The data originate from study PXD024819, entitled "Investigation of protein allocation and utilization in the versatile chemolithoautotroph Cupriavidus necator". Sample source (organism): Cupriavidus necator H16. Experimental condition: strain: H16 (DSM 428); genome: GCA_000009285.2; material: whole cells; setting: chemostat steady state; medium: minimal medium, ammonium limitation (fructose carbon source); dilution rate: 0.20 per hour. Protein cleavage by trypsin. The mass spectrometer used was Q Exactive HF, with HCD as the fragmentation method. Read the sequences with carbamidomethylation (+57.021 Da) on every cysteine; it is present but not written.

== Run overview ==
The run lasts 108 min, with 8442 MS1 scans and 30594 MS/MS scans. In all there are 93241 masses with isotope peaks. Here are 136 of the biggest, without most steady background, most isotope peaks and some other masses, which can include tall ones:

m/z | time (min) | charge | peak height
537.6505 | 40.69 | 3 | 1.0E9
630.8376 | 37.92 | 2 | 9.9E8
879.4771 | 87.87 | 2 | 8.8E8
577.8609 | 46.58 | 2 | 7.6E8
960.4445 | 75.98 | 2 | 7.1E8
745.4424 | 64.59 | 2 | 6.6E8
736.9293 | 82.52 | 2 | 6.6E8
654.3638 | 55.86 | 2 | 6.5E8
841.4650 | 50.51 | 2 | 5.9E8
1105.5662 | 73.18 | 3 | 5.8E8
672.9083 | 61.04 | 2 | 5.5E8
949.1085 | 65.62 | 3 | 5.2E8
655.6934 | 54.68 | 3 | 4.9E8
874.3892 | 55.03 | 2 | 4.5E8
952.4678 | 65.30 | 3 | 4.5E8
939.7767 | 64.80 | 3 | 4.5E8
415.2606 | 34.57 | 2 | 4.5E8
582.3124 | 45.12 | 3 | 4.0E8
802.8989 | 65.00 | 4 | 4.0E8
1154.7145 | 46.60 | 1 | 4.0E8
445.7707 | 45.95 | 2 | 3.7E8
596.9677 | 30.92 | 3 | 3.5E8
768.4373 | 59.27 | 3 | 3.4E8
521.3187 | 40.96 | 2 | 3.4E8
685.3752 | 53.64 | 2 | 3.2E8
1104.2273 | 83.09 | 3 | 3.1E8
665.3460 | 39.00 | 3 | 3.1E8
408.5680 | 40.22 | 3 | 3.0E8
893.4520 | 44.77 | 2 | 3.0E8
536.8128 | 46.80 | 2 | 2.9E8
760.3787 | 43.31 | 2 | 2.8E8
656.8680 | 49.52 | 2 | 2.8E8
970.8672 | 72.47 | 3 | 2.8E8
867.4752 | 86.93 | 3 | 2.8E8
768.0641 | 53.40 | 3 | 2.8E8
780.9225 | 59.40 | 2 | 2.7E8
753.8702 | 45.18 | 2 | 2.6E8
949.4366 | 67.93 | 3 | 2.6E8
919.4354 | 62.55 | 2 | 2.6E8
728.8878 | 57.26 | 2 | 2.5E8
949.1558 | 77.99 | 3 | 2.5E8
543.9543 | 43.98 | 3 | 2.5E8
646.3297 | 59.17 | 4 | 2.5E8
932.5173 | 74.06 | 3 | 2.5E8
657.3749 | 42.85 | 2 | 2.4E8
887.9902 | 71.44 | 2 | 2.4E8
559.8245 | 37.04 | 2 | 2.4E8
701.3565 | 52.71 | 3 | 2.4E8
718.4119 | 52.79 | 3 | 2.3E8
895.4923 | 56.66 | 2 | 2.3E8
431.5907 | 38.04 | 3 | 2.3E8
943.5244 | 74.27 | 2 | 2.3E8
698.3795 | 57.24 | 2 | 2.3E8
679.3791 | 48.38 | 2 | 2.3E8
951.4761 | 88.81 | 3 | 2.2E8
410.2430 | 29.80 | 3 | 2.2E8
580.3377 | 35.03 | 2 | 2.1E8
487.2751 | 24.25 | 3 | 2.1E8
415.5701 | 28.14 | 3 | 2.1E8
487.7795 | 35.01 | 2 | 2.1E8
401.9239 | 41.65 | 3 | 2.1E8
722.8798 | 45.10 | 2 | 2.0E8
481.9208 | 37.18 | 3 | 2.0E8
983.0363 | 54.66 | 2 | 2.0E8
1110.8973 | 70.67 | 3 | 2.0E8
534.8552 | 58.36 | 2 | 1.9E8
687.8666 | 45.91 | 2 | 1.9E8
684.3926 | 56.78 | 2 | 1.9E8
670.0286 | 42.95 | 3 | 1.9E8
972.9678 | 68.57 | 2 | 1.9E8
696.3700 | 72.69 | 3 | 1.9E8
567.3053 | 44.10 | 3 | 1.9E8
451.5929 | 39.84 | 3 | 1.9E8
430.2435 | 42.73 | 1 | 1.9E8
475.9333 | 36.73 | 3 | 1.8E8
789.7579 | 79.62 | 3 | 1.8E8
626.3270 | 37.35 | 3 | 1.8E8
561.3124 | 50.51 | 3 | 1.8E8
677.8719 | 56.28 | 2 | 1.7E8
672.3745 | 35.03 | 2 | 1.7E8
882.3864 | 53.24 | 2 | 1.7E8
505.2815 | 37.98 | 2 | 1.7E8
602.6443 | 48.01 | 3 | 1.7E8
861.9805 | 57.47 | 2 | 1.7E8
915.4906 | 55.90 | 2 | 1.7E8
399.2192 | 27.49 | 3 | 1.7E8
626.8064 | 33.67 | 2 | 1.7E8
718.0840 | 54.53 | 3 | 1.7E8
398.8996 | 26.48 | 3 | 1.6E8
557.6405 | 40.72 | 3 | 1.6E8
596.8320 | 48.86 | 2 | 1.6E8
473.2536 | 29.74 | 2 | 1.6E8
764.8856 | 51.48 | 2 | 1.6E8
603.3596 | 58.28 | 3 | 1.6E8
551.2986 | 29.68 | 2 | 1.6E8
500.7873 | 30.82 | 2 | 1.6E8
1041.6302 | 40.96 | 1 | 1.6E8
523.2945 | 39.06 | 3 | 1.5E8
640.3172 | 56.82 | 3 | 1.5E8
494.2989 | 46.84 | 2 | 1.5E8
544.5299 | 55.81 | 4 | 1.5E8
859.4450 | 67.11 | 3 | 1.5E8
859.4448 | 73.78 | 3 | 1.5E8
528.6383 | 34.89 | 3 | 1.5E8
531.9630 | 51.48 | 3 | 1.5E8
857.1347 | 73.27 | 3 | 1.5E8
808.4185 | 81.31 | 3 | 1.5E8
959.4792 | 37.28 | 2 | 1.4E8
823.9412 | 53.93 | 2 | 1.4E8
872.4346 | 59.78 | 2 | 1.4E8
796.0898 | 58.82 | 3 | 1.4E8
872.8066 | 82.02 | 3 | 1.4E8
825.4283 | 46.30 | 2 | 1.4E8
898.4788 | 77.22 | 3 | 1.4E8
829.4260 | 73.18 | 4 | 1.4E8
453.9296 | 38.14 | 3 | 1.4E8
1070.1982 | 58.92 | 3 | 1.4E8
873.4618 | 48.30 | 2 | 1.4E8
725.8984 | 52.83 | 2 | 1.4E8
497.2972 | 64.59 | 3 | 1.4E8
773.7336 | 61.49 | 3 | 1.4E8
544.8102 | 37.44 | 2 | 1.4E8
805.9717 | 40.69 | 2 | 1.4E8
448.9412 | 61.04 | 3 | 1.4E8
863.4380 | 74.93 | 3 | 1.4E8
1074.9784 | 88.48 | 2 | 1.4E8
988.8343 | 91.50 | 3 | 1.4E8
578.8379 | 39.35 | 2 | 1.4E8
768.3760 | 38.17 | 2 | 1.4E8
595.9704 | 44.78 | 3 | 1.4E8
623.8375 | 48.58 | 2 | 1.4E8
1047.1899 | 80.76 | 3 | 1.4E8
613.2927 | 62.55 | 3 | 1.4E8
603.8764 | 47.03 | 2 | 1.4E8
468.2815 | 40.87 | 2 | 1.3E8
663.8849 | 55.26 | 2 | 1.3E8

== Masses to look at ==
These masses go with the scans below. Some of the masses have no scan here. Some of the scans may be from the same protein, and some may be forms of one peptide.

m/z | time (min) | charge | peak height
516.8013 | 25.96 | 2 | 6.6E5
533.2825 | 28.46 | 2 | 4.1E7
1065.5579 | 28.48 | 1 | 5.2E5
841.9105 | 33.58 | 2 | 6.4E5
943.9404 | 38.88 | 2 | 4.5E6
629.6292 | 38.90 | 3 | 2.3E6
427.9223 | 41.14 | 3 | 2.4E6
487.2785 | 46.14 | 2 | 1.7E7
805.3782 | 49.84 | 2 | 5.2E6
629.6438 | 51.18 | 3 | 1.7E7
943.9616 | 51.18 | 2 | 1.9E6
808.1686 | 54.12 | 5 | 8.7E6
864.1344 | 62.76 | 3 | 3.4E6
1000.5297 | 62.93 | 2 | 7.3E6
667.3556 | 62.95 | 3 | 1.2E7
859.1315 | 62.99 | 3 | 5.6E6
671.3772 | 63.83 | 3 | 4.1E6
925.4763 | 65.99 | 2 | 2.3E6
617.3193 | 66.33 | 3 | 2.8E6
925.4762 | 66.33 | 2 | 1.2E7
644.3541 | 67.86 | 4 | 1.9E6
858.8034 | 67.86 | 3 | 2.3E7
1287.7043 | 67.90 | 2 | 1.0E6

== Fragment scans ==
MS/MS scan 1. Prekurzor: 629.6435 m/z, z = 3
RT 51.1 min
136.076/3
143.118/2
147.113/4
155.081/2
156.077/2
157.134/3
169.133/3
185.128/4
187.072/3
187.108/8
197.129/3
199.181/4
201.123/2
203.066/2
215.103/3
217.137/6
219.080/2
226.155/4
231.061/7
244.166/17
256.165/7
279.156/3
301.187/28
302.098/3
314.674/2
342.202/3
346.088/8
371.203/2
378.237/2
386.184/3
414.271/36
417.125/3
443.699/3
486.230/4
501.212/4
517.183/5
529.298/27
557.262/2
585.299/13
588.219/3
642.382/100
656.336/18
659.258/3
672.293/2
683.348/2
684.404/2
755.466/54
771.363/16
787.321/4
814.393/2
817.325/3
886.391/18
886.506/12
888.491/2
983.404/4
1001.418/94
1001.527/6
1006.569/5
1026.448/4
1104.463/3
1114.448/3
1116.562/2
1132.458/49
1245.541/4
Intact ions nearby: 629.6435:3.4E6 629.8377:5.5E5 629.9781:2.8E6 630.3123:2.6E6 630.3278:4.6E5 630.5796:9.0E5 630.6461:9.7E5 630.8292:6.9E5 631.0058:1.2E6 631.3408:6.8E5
Match: DVRDVADDDMILDIGPK
Chance of being right: 99%
Protein: Phosphoglycerate kinase, plasmid (cbbKP, P50320)
Assigned peaks:
147.113  y1
244.166  y2
301.187  y3
414.271  y4
529.298  y5
642.382  y6
755.466  y7
378.237  y7^2+
886.506  y8
1001.527  y9
1116.562  y10
215.103  b2
371.203  b3
486.230  b4
585.299  b5
656.336  b6
771.363  b7
386.184  b7^2+
886.391  b8
443.699  b8^2+
1001.418  b9
501.212  b9^2+
1132.458  b10
1245.541  b11
226.155  y2-H2O
983.404  b9-H2O
1114.448  b10-H2O
187.108  a2
1104.463  a10
155.081  internal GP
187.072  internal AD
203.066  internal DD-CO
231.061  internal DD
302.098  internal ADD
342.202  internal ILD
346.088  internal DDD
417.125  internal ADDD

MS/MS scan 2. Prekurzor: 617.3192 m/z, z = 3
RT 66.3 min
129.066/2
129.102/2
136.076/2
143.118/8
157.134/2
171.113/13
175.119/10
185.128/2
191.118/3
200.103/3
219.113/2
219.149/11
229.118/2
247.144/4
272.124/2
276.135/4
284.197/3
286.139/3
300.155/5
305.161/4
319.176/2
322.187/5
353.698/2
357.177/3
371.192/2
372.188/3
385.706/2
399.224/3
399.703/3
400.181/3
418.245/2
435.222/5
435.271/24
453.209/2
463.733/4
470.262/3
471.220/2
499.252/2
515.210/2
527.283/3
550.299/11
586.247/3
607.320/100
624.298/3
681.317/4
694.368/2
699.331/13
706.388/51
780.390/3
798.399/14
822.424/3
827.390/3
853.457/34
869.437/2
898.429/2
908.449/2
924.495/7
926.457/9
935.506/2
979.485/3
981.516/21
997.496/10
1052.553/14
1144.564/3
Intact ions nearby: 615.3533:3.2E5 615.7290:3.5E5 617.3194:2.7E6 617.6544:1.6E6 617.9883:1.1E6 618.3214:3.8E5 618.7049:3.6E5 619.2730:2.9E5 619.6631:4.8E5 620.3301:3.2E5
Match: VALDAGN(deam)GVAGAFVGDLFR
Chance of being right: 95%
Protein: Phosphomannomutase (manB2, Q0K7R0)
Assigned peaks:
175.119  y1
322.187  y2
435.271  y3
550.299  y4
607.320  y5
706.388  y6
353.698  y6^2+
853.457  y7
924.495  y8
981.516  y9
1052.553  y10
171.113  b2
284.197  b3
399.224  b4
470.262  b5
527.283  b6
699.331  b8
798.399  b9
869.437  b10
926.457  b11
997.496  b12
1144.564  b13
305.161  y2-NH3
418.245  y3-NH3
624.298  b7-H2O
681.317  b8-H2O
780.390  b9-H2O
908.449  b11-H2O
979.485  b12-H2O
143.118  a2
129.066  internal AG
157.134  internal AL-CO
185.128  internal AL
191.118  internal AF-CO
200.103  internal AGA
219.113  internal AF
219.149  internal FV-CO
229.118  internal LD
247.144  internal FV
272.124  internal N(deam)GV
276.135  internal GAF
286.139  internal GDL
300.155  internal ALD
357.177  internal LDAG
371.192  internal ALDA

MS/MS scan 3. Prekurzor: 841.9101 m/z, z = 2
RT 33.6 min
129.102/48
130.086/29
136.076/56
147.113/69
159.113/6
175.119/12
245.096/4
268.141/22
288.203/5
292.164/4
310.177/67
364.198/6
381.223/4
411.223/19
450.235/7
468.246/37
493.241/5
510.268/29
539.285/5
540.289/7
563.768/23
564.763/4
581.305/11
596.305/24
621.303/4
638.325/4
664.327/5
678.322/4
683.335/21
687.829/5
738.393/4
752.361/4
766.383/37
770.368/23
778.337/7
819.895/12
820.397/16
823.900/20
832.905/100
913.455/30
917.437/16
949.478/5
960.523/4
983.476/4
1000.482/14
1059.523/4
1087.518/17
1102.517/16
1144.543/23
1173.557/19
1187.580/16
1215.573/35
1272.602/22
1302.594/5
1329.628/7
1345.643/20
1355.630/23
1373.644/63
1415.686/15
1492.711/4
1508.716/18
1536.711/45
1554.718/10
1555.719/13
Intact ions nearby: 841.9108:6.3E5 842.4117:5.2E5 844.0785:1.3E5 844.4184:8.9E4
Match: (pyro)-QRIEAGQFSSGAGTYK
Chance of being right: 99%
Protein: Phosphomannomutase (manB2, Q0K7R0)
Assigned peaks:
147.113  y1
310.177  y2
411.223  y3
468.246  y4
539.285  y5
596.305  y6
683.335  y7
770.368  y8
917.437  y9
1102.517  y11
1173.557  y12
1302.594  y13
1415.686  y14
268.141  b2
381.223  b3
510.268  b4
581.305  b5
638.325  b6
766.383  b7
913.455  b8
1000.482  b9
1087.518  b10
1144.543  b11
1215.573  b12
1272.602  b13
1373.644  b14
1536.711  b15
129.102  y1-H2O
130.086  y1-NH3
292.164  y2-H2O
450.235  y4-H2O
752.361  y8-H2O
364.198  b3-NH3
493.241  b4-NH3
621.303  b6-NH3
563.768  b11-H2O^2+
1355.630  b14-H2O
678.322  b14-H2O^2+
738.393  a7
1059.523  a10
1187.580  a12
1345.643  a14
1508.716  a15
832.905  precursor-H2O^2+
136.076  immonium Y

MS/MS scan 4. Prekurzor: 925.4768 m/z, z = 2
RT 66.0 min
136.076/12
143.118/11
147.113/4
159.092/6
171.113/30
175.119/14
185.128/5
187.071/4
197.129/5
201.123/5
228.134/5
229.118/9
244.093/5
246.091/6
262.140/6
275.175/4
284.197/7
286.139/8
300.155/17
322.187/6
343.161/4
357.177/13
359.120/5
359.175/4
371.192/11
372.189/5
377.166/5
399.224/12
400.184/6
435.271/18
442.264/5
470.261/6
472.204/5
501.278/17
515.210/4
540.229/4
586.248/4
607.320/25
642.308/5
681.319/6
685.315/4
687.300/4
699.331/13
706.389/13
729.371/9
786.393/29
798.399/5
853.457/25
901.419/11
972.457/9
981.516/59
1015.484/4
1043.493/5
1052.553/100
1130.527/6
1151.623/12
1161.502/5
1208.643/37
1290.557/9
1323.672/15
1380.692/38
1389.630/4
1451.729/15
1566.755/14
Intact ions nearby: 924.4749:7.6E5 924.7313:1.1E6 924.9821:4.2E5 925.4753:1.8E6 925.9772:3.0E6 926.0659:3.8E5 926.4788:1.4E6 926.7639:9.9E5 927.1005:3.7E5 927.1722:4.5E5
Same neutral mass as scan 2, at another charge and at about the same time. Recurring here: that scan's y1, y2, y3, y5, y6, y7, y9 and y10.
Match: VALDAGN(deam)GVAGAFVGDLFR
Chance of being right: 99%
Protein: Phosphomannomutase (manB2, Q0K7R0)
Assigned peaks:
175.119  y1
322.187  y2
435.271  y3
607.320  y5
706.389  y6
853.457  y7
981.516  y9
1052.553  y10
1151.623  y11
1208.643  y12
1323.672  y13
1380.692  y14
1451.729  y15
1566.755  y16
171.113  b2
284.197  b3
399.224  b4
470.261  b5
642.308  b7
699.331  b8
798.399  b9
681.319  b8-H2O
143.118  a2
442.264  a5
185.128  internal AL
187.071  internal DA
201.123  internal LD-CO
228.134  internal GVA
229.118  internal LD
244.093  internal DAG
286.139  internal GDL
300.155  internal ALD
343.161  internal N(deam)GVA
357.177  internal LDAG
359.120  internal DAGN(deam)
371.192  internal ALDA

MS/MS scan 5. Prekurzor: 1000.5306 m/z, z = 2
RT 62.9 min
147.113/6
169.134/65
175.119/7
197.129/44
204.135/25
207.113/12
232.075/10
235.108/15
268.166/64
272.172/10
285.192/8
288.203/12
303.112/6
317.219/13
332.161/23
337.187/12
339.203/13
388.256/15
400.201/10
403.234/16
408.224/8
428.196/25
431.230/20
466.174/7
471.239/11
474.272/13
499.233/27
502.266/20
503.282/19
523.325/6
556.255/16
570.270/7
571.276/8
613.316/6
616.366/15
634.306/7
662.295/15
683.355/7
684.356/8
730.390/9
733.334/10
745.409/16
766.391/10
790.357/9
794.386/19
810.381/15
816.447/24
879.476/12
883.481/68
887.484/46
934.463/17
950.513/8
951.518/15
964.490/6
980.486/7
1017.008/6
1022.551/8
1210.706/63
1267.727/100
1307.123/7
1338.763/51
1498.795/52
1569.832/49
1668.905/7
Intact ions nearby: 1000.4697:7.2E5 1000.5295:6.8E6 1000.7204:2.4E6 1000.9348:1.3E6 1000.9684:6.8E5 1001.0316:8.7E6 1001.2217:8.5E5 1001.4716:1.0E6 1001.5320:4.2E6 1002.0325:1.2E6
Match: YAPVACAGPLLAAEIDALGK
Chance of being right: 99%
Protein: Phosphoglycerate kinase, plasmid (cbbKP, P50320)
Assigned peaks:
147.113  y1
204.135  y2
317.219  y3
388.256  y4
503.282  y5
616.366  y6
745.409  y7
816.447  y8
887.484  y9
1210.706  y12
1267.727  y13
1338.763  y14
1498.795  y15
1569.832  y16
1668.905  y17
883.481  y18^2+
235.108  b2
332.161  b3
431.230  b4
502.266  b5
662.295  b6
733.334  b7
790.357  b8
207.113  a2
403.234  a4
474.272  a5
634.306  a6
169.134  internal PV-CO
197.129  internal PV
232.075  internal AC
268.166  internal APV
303.112  internal ACA
339.203  internal APVA
428.196  internal PVAC
499.233  internal PVACA
556.255  internal PVACAG

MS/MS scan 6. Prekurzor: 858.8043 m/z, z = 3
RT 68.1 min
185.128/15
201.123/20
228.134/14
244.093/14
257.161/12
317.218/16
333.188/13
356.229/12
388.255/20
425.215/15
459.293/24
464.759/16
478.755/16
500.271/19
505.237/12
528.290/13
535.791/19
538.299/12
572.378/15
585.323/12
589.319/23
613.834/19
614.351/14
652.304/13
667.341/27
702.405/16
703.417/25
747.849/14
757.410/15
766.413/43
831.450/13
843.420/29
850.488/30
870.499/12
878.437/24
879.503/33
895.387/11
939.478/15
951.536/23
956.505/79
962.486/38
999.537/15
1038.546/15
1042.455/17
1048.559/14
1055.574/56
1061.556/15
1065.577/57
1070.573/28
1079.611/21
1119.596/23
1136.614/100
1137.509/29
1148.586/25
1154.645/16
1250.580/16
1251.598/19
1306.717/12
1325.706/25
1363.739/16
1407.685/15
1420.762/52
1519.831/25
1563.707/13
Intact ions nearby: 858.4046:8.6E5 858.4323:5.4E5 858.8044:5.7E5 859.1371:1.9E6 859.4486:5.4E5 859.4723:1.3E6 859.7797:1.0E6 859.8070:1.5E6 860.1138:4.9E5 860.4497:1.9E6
Match: SLADKVDNLVVGGGIANTFMLAAGLK
Chance of being right: 99%
Protein: Phosphoglycerate kinase, plasmid (cbbKP, P50320)
Assigned peaks:
317.218  y3
388.255  y4
459.293  y5
572.378  y6
703.417  y7
850.488  y8
951.536  y9
1065.577  y10
1136.614  y11
1306.717  y13
1363.739  y14
1420.762  y15
1519.831  y16
201.123  b2
614.351  b6
843.420  b8
956.505  b9
478.755  b9^2+
1055.574  b10
528.290  b10^2+
1154.645  b11
1325.706  b14
1048.559  y10-NH3
1119.596  y11-NH3
939.478  b9-NH3
1038.546  b10-NH3
185.128  internal LA
228.134  internal NL

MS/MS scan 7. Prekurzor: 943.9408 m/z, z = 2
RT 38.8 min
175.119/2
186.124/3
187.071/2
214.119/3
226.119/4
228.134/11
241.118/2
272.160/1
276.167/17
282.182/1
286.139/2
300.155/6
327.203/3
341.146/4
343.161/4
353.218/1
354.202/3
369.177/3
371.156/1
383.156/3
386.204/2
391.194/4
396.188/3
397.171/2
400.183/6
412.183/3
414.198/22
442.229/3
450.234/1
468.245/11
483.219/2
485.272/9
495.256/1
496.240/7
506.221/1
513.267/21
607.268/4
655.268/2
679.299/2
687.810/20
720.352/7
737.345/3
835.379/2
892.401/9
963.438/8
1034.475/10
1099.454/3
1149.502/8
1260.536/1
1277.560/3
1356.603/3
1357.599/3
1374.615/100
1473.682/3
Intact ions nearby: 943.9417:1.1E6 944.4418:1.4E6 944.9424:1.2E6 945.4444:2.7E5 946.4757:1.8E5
Match: ADLNVPQDAAGDITDDTR
Chance of being right: 99%
Protein: Phosphoglycerate kinase, plasmid (cbbKP, P50320)
Assigned peaks:
175.119  y1
276.167  y2
391.194  y3
506.221  y4
607.268  y5
720.352  y6
835.379  y7
892.401  y8
963.438  y9
1034.475  y10
1149.502  y11
1277.560  y12
1374.615  y13
687.810  y13^2+
1473.682  y14
737.345  y14^2+
187.071  b2
300.155  b3
414.198  b4
513.267  b5
1260.536  y12-NH3
1356.603  y13-H2O
1357.599  y13-NH3
679.299  y13-NH3^2+
396.188  b4-H2O
397.171  b4-NH3
495.256  b5-H2O
496.240  b5-NH3
272.160  a3
386.204  a4
485.272  a5
186.124  internal NV-CO
214.119  internal NV
226.119  internal PQ
228.134  internal LN
286.139  internal GDI
327.203  internal LNV
341.146  internal PQD
343.161  internal DLN
412.183  internal PQDA
442.229  internal DLNV
483.219  internal PQDAA

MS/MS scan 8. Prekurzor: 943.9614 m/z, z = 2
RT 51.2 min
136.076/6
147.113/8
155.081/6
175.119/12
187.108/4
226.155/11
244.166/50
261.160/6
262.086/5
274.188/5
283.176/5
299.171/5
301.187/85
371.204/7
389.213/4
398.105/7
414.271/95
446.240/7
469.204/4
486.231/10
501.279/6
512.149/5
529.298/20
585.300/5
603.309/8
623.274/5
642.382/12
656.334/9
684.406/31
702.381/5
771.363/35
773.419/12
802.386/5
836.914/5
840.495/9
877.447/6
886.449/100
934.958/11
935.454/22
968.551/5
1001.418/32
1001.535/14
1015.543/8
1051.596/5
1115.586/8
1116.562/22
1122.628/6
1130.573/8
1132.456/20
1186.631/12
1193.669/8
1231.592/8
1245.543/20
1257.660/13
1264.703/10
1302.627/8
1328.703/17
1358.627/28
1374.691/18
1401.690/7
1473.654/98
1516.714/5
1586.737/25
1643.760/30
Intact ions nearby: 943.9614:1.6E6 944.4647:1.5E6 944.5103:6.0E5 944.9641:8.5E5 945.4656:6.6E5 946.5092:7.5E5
Same neutral mass as scan 1, in a different charge state and at about the same time. The peaks in common include scan 1's y1, y2, y3, y4, y5, y6, y9 and y10.
Match: DVRDVADDDMILDIGPK
Chance of being right: 99%
Protein: Phosphoglycerate kinase, plasmid (cbbKP, P50320)
Assigned peaks:
147.113  y1
244.166  y2
301.187  y3
414.271  y4
529.298  y5
642.382  y6
1001.535  y9
1116.562  y10
1231.592  y11
1302.627  y12
1401.690  y13
1516.714  y14
836.914  y15^2+
886.449  y16^2+
371.204  b3
486.231  b4
585.300  b5
656.334  b6
771.363  b7
1001.418  b9
1132.456  b10
1245.543  b11
623.274  b11^2+
1358.627  b12
1473.654  b13
1586.737  b14
1643.760  b15
226.155  y2-H2O
283.176  y3-H2O
877.447  y16-H2O^2+
469.204  b4-NH3
187.108  a2
934.958  precursor-H2O^2+
935.454  precursor-NH3^2+
155.081  internal GP

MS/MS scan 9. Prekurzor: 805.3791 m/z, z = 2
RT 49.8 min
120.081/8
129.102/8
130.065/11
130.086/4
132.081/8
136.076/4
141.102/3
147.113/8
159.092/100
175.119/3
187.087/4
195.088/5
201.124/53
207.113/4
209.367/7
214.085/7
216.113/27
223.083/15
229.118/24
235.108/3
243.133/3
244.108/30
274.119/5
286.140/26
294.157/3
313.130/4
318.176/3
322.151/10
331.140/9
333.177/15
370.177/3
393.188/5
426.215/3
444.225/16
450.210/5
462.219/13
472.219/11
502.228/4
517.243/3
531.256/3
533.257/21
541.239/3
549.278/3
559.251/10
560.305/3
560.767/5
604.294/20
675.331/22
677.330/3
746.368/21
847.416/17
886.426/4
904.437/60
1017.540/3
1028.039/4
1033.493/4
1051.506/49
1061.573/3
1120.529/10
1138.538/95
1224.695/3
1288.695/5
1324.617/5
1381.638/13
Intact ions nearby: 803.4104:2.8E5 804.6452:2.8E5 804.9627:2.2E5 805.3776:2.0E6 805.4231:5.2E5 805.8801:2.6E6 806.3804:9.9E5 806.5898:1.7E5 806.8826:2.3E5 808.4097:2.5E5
Match: DIGWSFGTAAAAEGEK
Chance of being right: 99%
Protein: Phosphomannomutase (manB2, Q0K7R0)
Assigned peaks:
147.113  y1
333.177  y3
462.219  y4
533.257  y5
604.294  y6
675.331  y7
746.368  y8
847.416  y9
904.437  y10
1051.506  y11
1138.538  y12
1324.617  y13
1381.638  y14
229.118  b2
286.140  b3
472.219  b4
559.251  b5
129.102  y1-H2O
130.086  y1-NH3
886.426  y10-H2O
1033.493  y11-H2O
1120.529  y12-H2O
560.767  y12-H2O^2+
541.239  b5-H2O
201.124  a2
444.225  a4
531.256  a5
207.113  internal SF-CO
216.113  internal GW-CO
235.108  internal SF
244.108  internal GW
274.119  internal WS
313.130  internal GWS-H2O
331.140  internal GWS
120.081  immonium F
159.092  immonium W

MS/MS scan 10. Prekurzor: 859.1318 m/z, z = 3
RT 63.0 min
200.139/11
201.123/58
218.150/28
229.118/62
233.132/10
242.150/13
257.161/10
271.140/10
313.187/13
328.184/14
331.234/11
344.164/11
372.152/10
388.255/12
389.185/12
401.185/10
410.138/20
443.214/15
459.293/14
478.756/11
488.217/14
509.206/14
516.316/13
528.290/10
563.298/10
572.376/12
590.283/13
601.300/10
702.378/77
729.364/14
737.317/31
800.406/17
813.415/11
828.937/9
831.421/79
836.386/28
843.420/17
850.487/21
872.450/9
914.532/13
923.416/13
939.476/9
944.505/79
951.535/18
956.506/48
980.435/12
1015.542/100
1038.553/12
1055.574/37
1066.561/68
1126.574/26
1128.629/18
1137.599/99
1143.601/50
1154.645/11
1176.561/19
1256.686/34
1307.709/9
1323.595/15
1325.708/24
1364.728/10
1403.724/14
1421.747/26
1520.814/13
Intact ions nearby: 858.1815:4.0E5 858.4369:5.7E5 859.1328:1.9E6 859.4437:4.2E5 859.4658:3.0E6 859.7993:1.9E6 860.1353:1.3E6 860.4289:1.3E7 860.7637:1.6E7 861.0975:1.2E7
Relative to scan 6, the neutral mass is about 0.98 Da heavier. Recurring here: that scan's b10^2+, b11, b14, y4, y5, y6, y8 and y9. Shifted by that mass: that scan's y10 to 1066.561, y11 to 1137.599, y13 to 1307.709, y14 to 1364.728, y15 to 1421.747.
Match: SLADKVDNLVVGGGIAN(deam)TFMLAAGLK
Chance of being right: 99%
Protein: Phosphoglycerate kinase, plasmid (cbbKP, P50320)
Assigned peaks:
388.255  y4
459.293  y5
572.376  y6
850.487  y8
951.535  y9
1066.561  y10
1137.599  y11
1307.709  y13
1364.728  y14
1421.747  y15
1520.814  y16
201.123  b2
843.420  b8
956.506  b9
478.756  b9^2+
1055.574  b10
528.290  b10^2+
1154.645  b11
1325.708  b14
1403.724  y15-H2O
702.378  y15-H2O^2+
939.476  b9-NH3
1038.553  b10-NH3
242.150  internal GIA
271.140  internal VGGG
313.187  internal VVGG

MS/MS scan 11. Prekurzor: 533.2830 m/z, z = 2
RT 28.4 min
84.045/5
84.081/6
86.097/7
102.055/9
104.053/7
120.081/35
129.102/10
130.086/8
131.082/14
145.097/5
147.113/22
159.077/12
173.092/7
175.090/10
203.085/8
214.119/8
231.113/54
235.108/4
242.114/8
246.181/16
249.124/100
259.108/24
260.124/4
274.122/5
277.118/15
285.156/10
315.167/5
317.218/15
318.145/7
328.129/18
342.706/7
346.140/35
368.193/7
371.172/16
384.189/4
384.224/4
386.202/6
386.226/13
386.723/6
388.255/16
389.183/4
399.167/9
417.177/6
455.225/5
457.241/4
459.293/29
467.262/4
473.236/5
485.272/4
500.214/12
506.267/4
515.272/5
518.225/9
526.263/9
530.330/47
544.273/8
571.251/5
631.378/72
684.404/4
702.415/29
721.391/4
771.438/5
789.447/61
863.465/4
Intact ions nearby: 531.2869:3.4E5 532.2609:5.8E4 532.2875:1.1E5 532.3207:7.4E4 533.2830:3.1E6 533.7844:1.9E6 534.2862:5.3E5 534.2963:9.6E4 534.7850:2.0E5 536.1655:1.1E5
Match: EFSATAAAAVK
Chance of being right: 99%
Protein: Phosphoglycerate kinase, plasmid (cbbKP, P50320)
Assigned peaks:
147.113  y1
246.181  y2
317.218  y3
388.255  y4
459.293  y5
530.330  y6
631.378  y7
702.415  y8
789.447  y9
277.118  b2
129.102  y1-H2O
130.086  y1-NH3
684.404  y8-H2O
342.706  y8-H2O^2+
771.438  y9-H2O
386.226  y9-H2O^2+
259.108  b2-H2O
346.140  b3-H2O
417.177  b4-H2O
518.225  b5-H2O
102.055  a1
249.124  a2
131.082  internal SA-CO
145.097  internal AT-CO
159.077  internal SA
173.092  internal AT
214.119  internal AAA
235.108  internal FS
242.114  internal SAT-H2O
260.124  internal SAT
285.156  internal AAAA
315.167  internal ATAA
84.045  immonium E-H2O
84.081  immonium K-NH3
120.081  immonium F

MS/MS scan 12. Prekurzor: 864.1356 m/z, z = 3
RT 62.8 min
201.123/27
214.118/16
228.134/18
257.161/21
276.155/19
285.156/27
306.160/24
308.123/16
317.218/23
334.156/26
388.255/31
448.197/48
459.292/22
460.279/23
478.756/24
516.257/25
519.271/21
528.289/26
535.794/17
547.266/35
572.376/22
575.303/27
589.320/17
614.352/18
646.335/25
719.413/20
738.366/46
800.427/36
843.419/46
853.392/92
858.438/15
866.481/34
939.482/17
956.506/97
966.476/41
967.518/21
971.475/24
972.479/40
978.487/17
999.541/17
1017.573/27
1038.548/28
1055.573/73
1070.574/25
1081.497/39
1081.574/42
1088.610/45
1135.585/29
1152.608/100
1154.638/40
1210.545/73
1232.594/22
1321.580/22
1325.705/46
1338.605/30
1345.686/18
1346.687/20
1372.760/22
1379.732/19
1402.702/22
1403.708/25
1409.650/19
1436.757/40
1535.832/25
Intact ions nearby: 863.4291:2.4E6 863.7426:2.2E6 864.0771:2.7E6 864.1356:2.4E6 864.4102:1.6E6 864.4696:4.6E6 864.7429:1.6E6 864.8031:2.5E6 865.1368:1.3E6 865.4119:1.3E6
Against scan 6, this peptide measures about 15.99 Da heavier. Shared peaks include scan 6's b10, b10^2+, b11, b14, y3, y4, y5 and y6. Moved by the same mass: scan 6's y7 to 719.413, y8 to 866.481, y10 to 1081.574, y11 to 1152.608, y14 to 1379.732.
Match: SLADKVDNLVVGGGIANTFM(ox)LAAGLK
Chance of being right: 99%
Protein: Phosphoglycerate kinase, plasmid (cbbKP, P50320)
Assigned peaks:
317.218  y3
388.255  y4
459.292  y5
572.376  y6
719.413  y7
866.481  y8
1081.574  y10
1152.608  y11
1379.732  y14
1436.757  y15
1535.832  y16
201.123  b2
614.352  b6
843.419  b8
956.506  b9
478.756  b9^2+
1055.573  b10
528.289  b10^2+
1154.638  b11
1325.705  b14
1017.573  y10-CH4SO
1088.610  y11-CH4SO
1135.585  y11-NH3
1372.760  y15-CH4SO
939.482  b9-NH3
214.118  internal VGG
228.134  internal NL
285.156  internal GGGI
Looks chimeric with: WFNVVSYGLNAQEDIDYDALEK/3 at m/z 863.74, with y2 276.155, b2 334.156, b3 448.197, y4 460.279, b4 547.266, y5 575.303, b5 646.335, y6 738.366, y7 853.392, y8 966.476, y9 1081.497, y10 1210.545, y11 1338.605, y12 1409.650

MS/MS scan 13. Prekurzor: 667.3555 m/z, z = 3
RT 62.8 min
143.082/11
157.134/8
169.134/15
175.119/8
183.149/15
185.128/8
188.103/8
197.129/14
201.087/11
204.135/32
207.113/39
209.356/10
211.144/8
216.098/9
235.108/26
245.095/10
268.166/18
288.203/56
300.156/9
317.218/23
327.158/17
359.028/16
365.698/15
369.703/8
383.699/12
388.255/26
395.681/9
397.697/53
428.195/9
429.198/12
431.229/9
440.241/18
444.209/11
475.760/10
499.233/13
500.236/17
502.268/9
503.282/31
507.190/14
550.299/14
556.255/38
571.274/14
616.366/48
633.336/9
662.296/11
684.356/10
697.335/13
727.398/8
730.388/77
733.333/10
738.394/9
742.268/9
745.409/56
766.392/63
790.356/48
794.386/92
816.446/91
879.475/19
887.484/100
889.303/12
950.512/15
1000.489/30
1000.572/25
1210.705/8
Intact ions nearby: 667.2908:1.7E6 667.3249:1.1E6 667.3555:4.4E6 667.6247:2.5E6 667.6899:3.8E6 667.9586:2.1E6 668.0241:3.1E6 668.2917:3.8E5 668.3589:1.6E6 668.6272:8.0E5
Same neutral mass as scan 5, in a different charge state and at about the same time. Recurring here: that scan's y3, y4, y5, y6, y7, y8, y9 and y12.
Match: YAPVACAGPLLAAEIDALGK
Chance of being right: 99%
Protein: Phosphoglycerate kinase, plasmid (cbbKP, P50320)
Assigned peaks:
204.135  y2
317.218  y3
388.255  y4
503.282  y5
616.366  y6
745.409  y7
816.446  y8
887.484  y9
1000.572  y10
1210.705  y12
235.108  b2
431.229  b4
502.268  b5
662.296  b6
733.333  b7
790.356  b8
1000.489  b10
727.398  y7-H2O
207.113  a2
143.082  internal AA
157.134  internal LA-CO
169.134  internal PV-CO
183.149  internal PL-CO
185.128  internal LA
197.129  internal PV
201.087  internal AE
211.144  internal PL
268.166  internal APV
300.156  internal IDA
428.195  internal PVAC
429.198  internal AEID
499.233  internal PVACA
556.255  internal PVACAG

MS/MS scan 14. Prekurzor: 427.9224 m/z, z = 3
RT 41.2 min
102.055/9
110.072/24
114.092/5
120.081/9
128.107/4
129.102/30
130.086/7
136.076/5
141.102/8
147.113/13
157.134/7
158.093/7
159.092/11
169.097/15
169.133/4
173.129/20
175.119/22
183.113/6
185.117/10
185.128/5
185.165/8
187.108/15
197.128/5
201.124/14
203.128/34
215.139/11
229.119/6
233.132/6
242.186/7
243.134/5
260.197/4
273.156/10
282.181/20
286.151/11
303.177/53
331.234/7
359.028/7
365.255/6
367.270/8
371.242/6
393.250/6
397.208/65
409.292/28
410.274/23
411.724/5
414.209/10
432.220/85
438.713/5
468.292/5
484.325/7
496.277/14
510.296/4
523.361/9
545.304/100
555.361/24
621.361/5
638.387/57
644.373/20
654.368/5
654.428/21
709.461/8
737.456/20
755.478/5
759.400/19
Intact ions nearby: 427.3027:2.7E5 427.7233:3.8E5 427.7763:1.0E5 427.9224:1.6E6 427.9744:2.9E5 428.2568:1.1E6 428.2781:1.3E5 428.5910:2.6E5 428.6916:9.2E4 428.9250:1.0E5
Match: KLPALDVLEQR
Chance of being right: 99%
Protein: Phosphoglycerate kinase, plasmid (cbbKP, P50320)
Assigned peaks:
175.119  y1
303.177  y2
432.220  y3
545.304  y4
273.156  y4^2+
644.373  y5
759.400  y6
242.186  b2
410.274  b4
523.361  b5
638.387  b6
737.456  b7
158.093  y1-NH3
286.151  y2-NH3
414.209  y3-H2O
393.250  b4-NH3
197.128  b4-NH3^2+
621.361  b6-NH3
709.461  a7
141.102  internal PA-CO
157.134  internal AL-CO
169.097  internal PA
185.128  internal AL
201.124  internal LD-CO
215.139  internal LE-CO
229.119  internal LD
243.134  internal LE
282.181  internal LPA
397.208  internal PALD
496.277  internal PALDV
102.055  immonium E

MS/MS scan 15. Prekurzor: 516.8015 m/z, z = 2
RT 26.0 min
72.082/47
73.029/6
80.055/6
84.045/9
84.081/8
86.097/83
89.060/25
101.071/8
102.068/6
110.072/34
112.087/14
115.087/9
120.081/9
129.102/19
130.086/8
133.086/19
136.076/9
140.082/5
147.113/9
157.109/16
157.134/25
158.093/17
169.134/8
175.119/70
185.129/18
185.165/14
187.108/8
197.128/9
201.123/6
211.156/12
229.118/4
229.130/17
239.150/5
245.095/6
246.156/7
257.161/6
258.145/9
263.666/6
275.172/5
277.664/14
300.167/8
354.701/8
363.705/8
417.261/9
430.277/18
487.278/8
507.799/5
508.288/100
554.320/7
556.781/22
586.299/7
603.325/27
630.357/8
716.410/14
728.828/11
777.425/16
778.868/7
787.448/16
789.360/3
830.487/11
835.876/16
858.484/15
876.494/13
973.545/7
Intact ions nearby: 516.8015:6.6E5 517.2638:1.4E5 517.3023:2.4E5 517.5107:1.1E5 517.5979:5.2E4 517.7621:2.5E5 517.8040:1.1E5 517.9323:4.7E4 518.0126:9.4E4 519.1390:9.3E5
Match: RVFAEIAAR
Chance of being right: 99%
Protein: Cyclohexanol dehydrogenase (H16_B0601, Q0K3M6)
Assigned peaks:
175.119  y1
246.156  y2
430.277  y4
630.357  y6
777.425  y7
876.494  y8
603.325  b5
716.410  b6
787.448  b7
858.484  b8
157.109  y1-H2O
158.093  y1-NH3
229.130  y2-NH3
300.167  y3-NH3
239.150  b2-NH3
586.299  b5-NH3
830.487  a8
507.799  precursor-H2O^2+
508.288  precursor-NH3^2+
157.134  internal IA-CO
185.129  internal IA
72.082  immonium V
84.045  immonium E-H2O
86.097  immonium L/I
112.087  immonium R-NH3
120.081  immonium F

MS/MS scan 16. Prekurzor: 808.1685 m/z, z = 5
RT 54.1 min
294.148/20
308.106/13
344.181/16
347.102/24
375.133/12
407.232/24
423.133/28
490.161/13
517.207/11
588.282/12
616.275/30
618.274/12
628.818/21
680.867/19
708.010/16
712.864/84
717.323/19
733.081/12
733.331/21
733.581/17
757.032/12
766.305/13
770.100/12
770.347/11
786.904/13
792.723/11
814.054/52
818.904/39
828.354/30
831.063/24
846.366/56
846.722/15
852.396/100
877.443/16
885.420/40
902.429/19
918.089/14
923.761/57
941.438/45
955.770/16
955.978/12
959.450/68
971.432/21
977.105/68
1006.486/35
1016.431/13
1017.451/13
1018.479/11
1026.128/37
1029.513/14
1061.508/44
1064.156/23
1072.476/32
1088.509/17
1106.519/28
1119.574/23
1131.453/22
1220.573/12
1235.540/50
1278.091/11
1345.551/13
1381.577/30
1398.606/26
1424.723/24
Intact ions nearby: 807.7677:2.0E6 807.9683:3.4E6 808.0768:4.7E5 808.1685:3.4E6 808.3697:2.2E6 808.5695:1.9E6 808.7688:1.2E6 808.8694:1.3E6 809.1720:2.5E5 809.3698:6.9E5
Match: GLGCEVTELFCDVDGNFPNHHPDPAHIENLQDLM(ox)K at M+2
Chance of being right: 99%
Protein: Phosphomannomutase (manB2, Q0K7R0)
Assigned peaks:
294.148  y2
407.232  y3
877.443  y7
1006.486  y8
1119.574  y9
628.818  y10^2+
1424.723  y12
712.864  y12^2+
818.904  y14^2+
1061.508  y18^2+
708.010  y18^3+
757.032  y19^3+
1220.573  y21^2+
814.054  y21^3+
1278.091  y22^2+
852.396  y22^3+
885.420  y23^3+
923.761  y24^3+
977.105  y25^3+
1026.128  y26^3+
517.207  b5
616.275  b6
717.323  b7
846.366  b8
959.450  b9
1106.519  b10
1381.577  b12
680.867  y12-CH4SO^2+
786.904  y14-CH4SO^2+
1029.513  y18-CH4SO^2+
828.354  b8-H2O
941.438  b9-H2O
1088.509  b10-H2O
588.282  a6
308.106  internal FC
344.181  internal TEL
347.102  internal GCE
375.133  internal CDV
423.133  internal FCD
490.161  internal CDVD

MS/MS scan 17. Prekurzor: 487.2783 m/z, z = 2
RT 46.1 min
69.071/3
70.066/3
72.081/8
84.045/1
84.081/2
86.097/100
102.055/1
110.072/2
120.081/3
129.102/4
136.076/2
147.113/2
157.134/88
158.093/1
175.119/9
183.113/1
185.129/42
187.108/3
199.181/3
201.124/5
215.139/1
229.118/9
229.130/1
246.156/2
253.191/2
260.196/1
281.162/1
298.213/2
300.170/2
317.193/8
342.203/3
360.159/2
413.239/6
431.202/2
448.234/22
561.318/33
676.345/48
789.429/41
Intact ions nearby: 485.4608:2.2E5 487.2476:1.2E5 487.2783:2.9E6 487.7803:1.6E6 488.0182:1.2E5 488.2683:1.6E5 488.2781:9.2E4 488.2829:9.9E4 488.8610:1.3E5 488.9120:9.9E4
Match: AIIDIMAAR
Chance of being right: 99%
Protein: Phosphoglycerate kinase, plasmid (cbbKP, P50320)
Assigned peaks:
175.119  y1
246.156  y2
317.193  y3
448.234  y4
561.318  y5
281.162  y5^2+
676.345  y6
789.429  y7
185.129  b2
298.213  b3
413.239  b4
158.093  y1-NH3
229.130  y2-NH3
300.170  y3-NH3
157.134  a2
201.124  internal ID-CO
229.118  internal ID
342.203  internal IID
360.159  internal DIM
86.097  immonium L/I

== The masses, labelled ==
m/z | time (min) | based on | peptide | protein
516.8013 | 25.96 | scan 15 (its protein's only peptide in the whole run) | RVFAEIAAR | Cyclohexanol dehydrogenase (Q0K3M6) (rests on one peptide)
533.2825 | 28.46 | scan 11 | EFSATAAAAVK | cbbKP
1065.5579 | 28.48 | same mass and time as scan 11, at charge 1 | EFSATAAAAVK | cbbKP
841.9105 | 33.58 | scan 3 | (pyro)-QRIEAGQFSSGAGTYK | manB2
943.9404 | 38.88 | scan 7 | ADLNVPQDAAGDITDDTR | cbbKP
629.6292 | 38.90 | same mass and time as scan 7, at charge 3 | ADLNVPQDAAGDITDDTR | cbbKP
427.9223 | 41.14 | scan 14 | KLPALDVLEQR | cbbKP
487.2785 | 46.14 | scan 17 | AIIDIMAAR | cbbKP
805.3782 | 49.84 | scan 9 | DIGWSFGTAAAAEGEK | manB2
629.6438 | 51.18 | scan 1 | DVRDVADDDMILDIGPK | cbbKP
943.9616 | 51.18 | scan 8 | DVRDVADDDMILDIGPK | cbbKP
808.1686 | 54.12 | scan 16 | GLGCEVTELFCDVDGNFPNHHPDPAHIENLQDLM(ox)K at M+2 | manB2
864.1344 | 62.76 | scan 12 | SLADKVDNLVVGGGIANTFM(ox)LAAGLK | cbbKP
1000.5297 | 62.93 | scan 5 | YAPVACAGPLLAAEIDALGK | cbbKP
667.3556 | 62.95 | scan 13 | YAPVACAGPLLAAEIDALGK | cbbKP
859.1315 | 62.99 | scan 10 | SLADKVDNLVVGGGIAN(deam)TFMLAAGLK | cbbKP
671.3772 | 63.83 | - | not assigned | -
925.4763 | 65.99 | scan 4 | VALDAGN(deam)GVAGAFVGDLFR | manB2
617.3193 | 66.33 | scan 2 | VALDAGN(deam)GVAGAFVGDLFR | manB2
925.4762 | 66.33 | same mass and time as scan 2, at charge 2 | VALDAGN(deam)GVAGAFVGDLFR | manB2
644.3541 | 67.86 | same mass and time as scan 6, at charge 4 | SLADKVDNLVVGGGIANTFMLAAGLK | cbbKP
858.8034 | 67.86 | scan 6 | SLADKVDNLVVGGGIANTFMLAAGLK | cbbKP
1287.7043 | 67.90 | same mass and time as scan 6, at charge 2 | SLADKVDNLVVGGGIANTFMLAAGLK | cbbKP

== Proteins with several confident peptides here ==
- Scans 1, 5, 6, 7, 8, 10, 11, 12, 13, 14 and 17: 7 peptides of Phosphoglycerate kinase, plasmid (cbbKP, P50320). These scans cover residues 38-55, 177-196, 223-248, 264-272, 287-314 and 399-409 of its 412 residues.
- Scans 2, 3, 4, 9 and 16: 4 peptides of Phosphomannomutase (manB2, Q0K7R0). These scans cover residues 28-43, 134-149 and 173-226 of its 461 residues.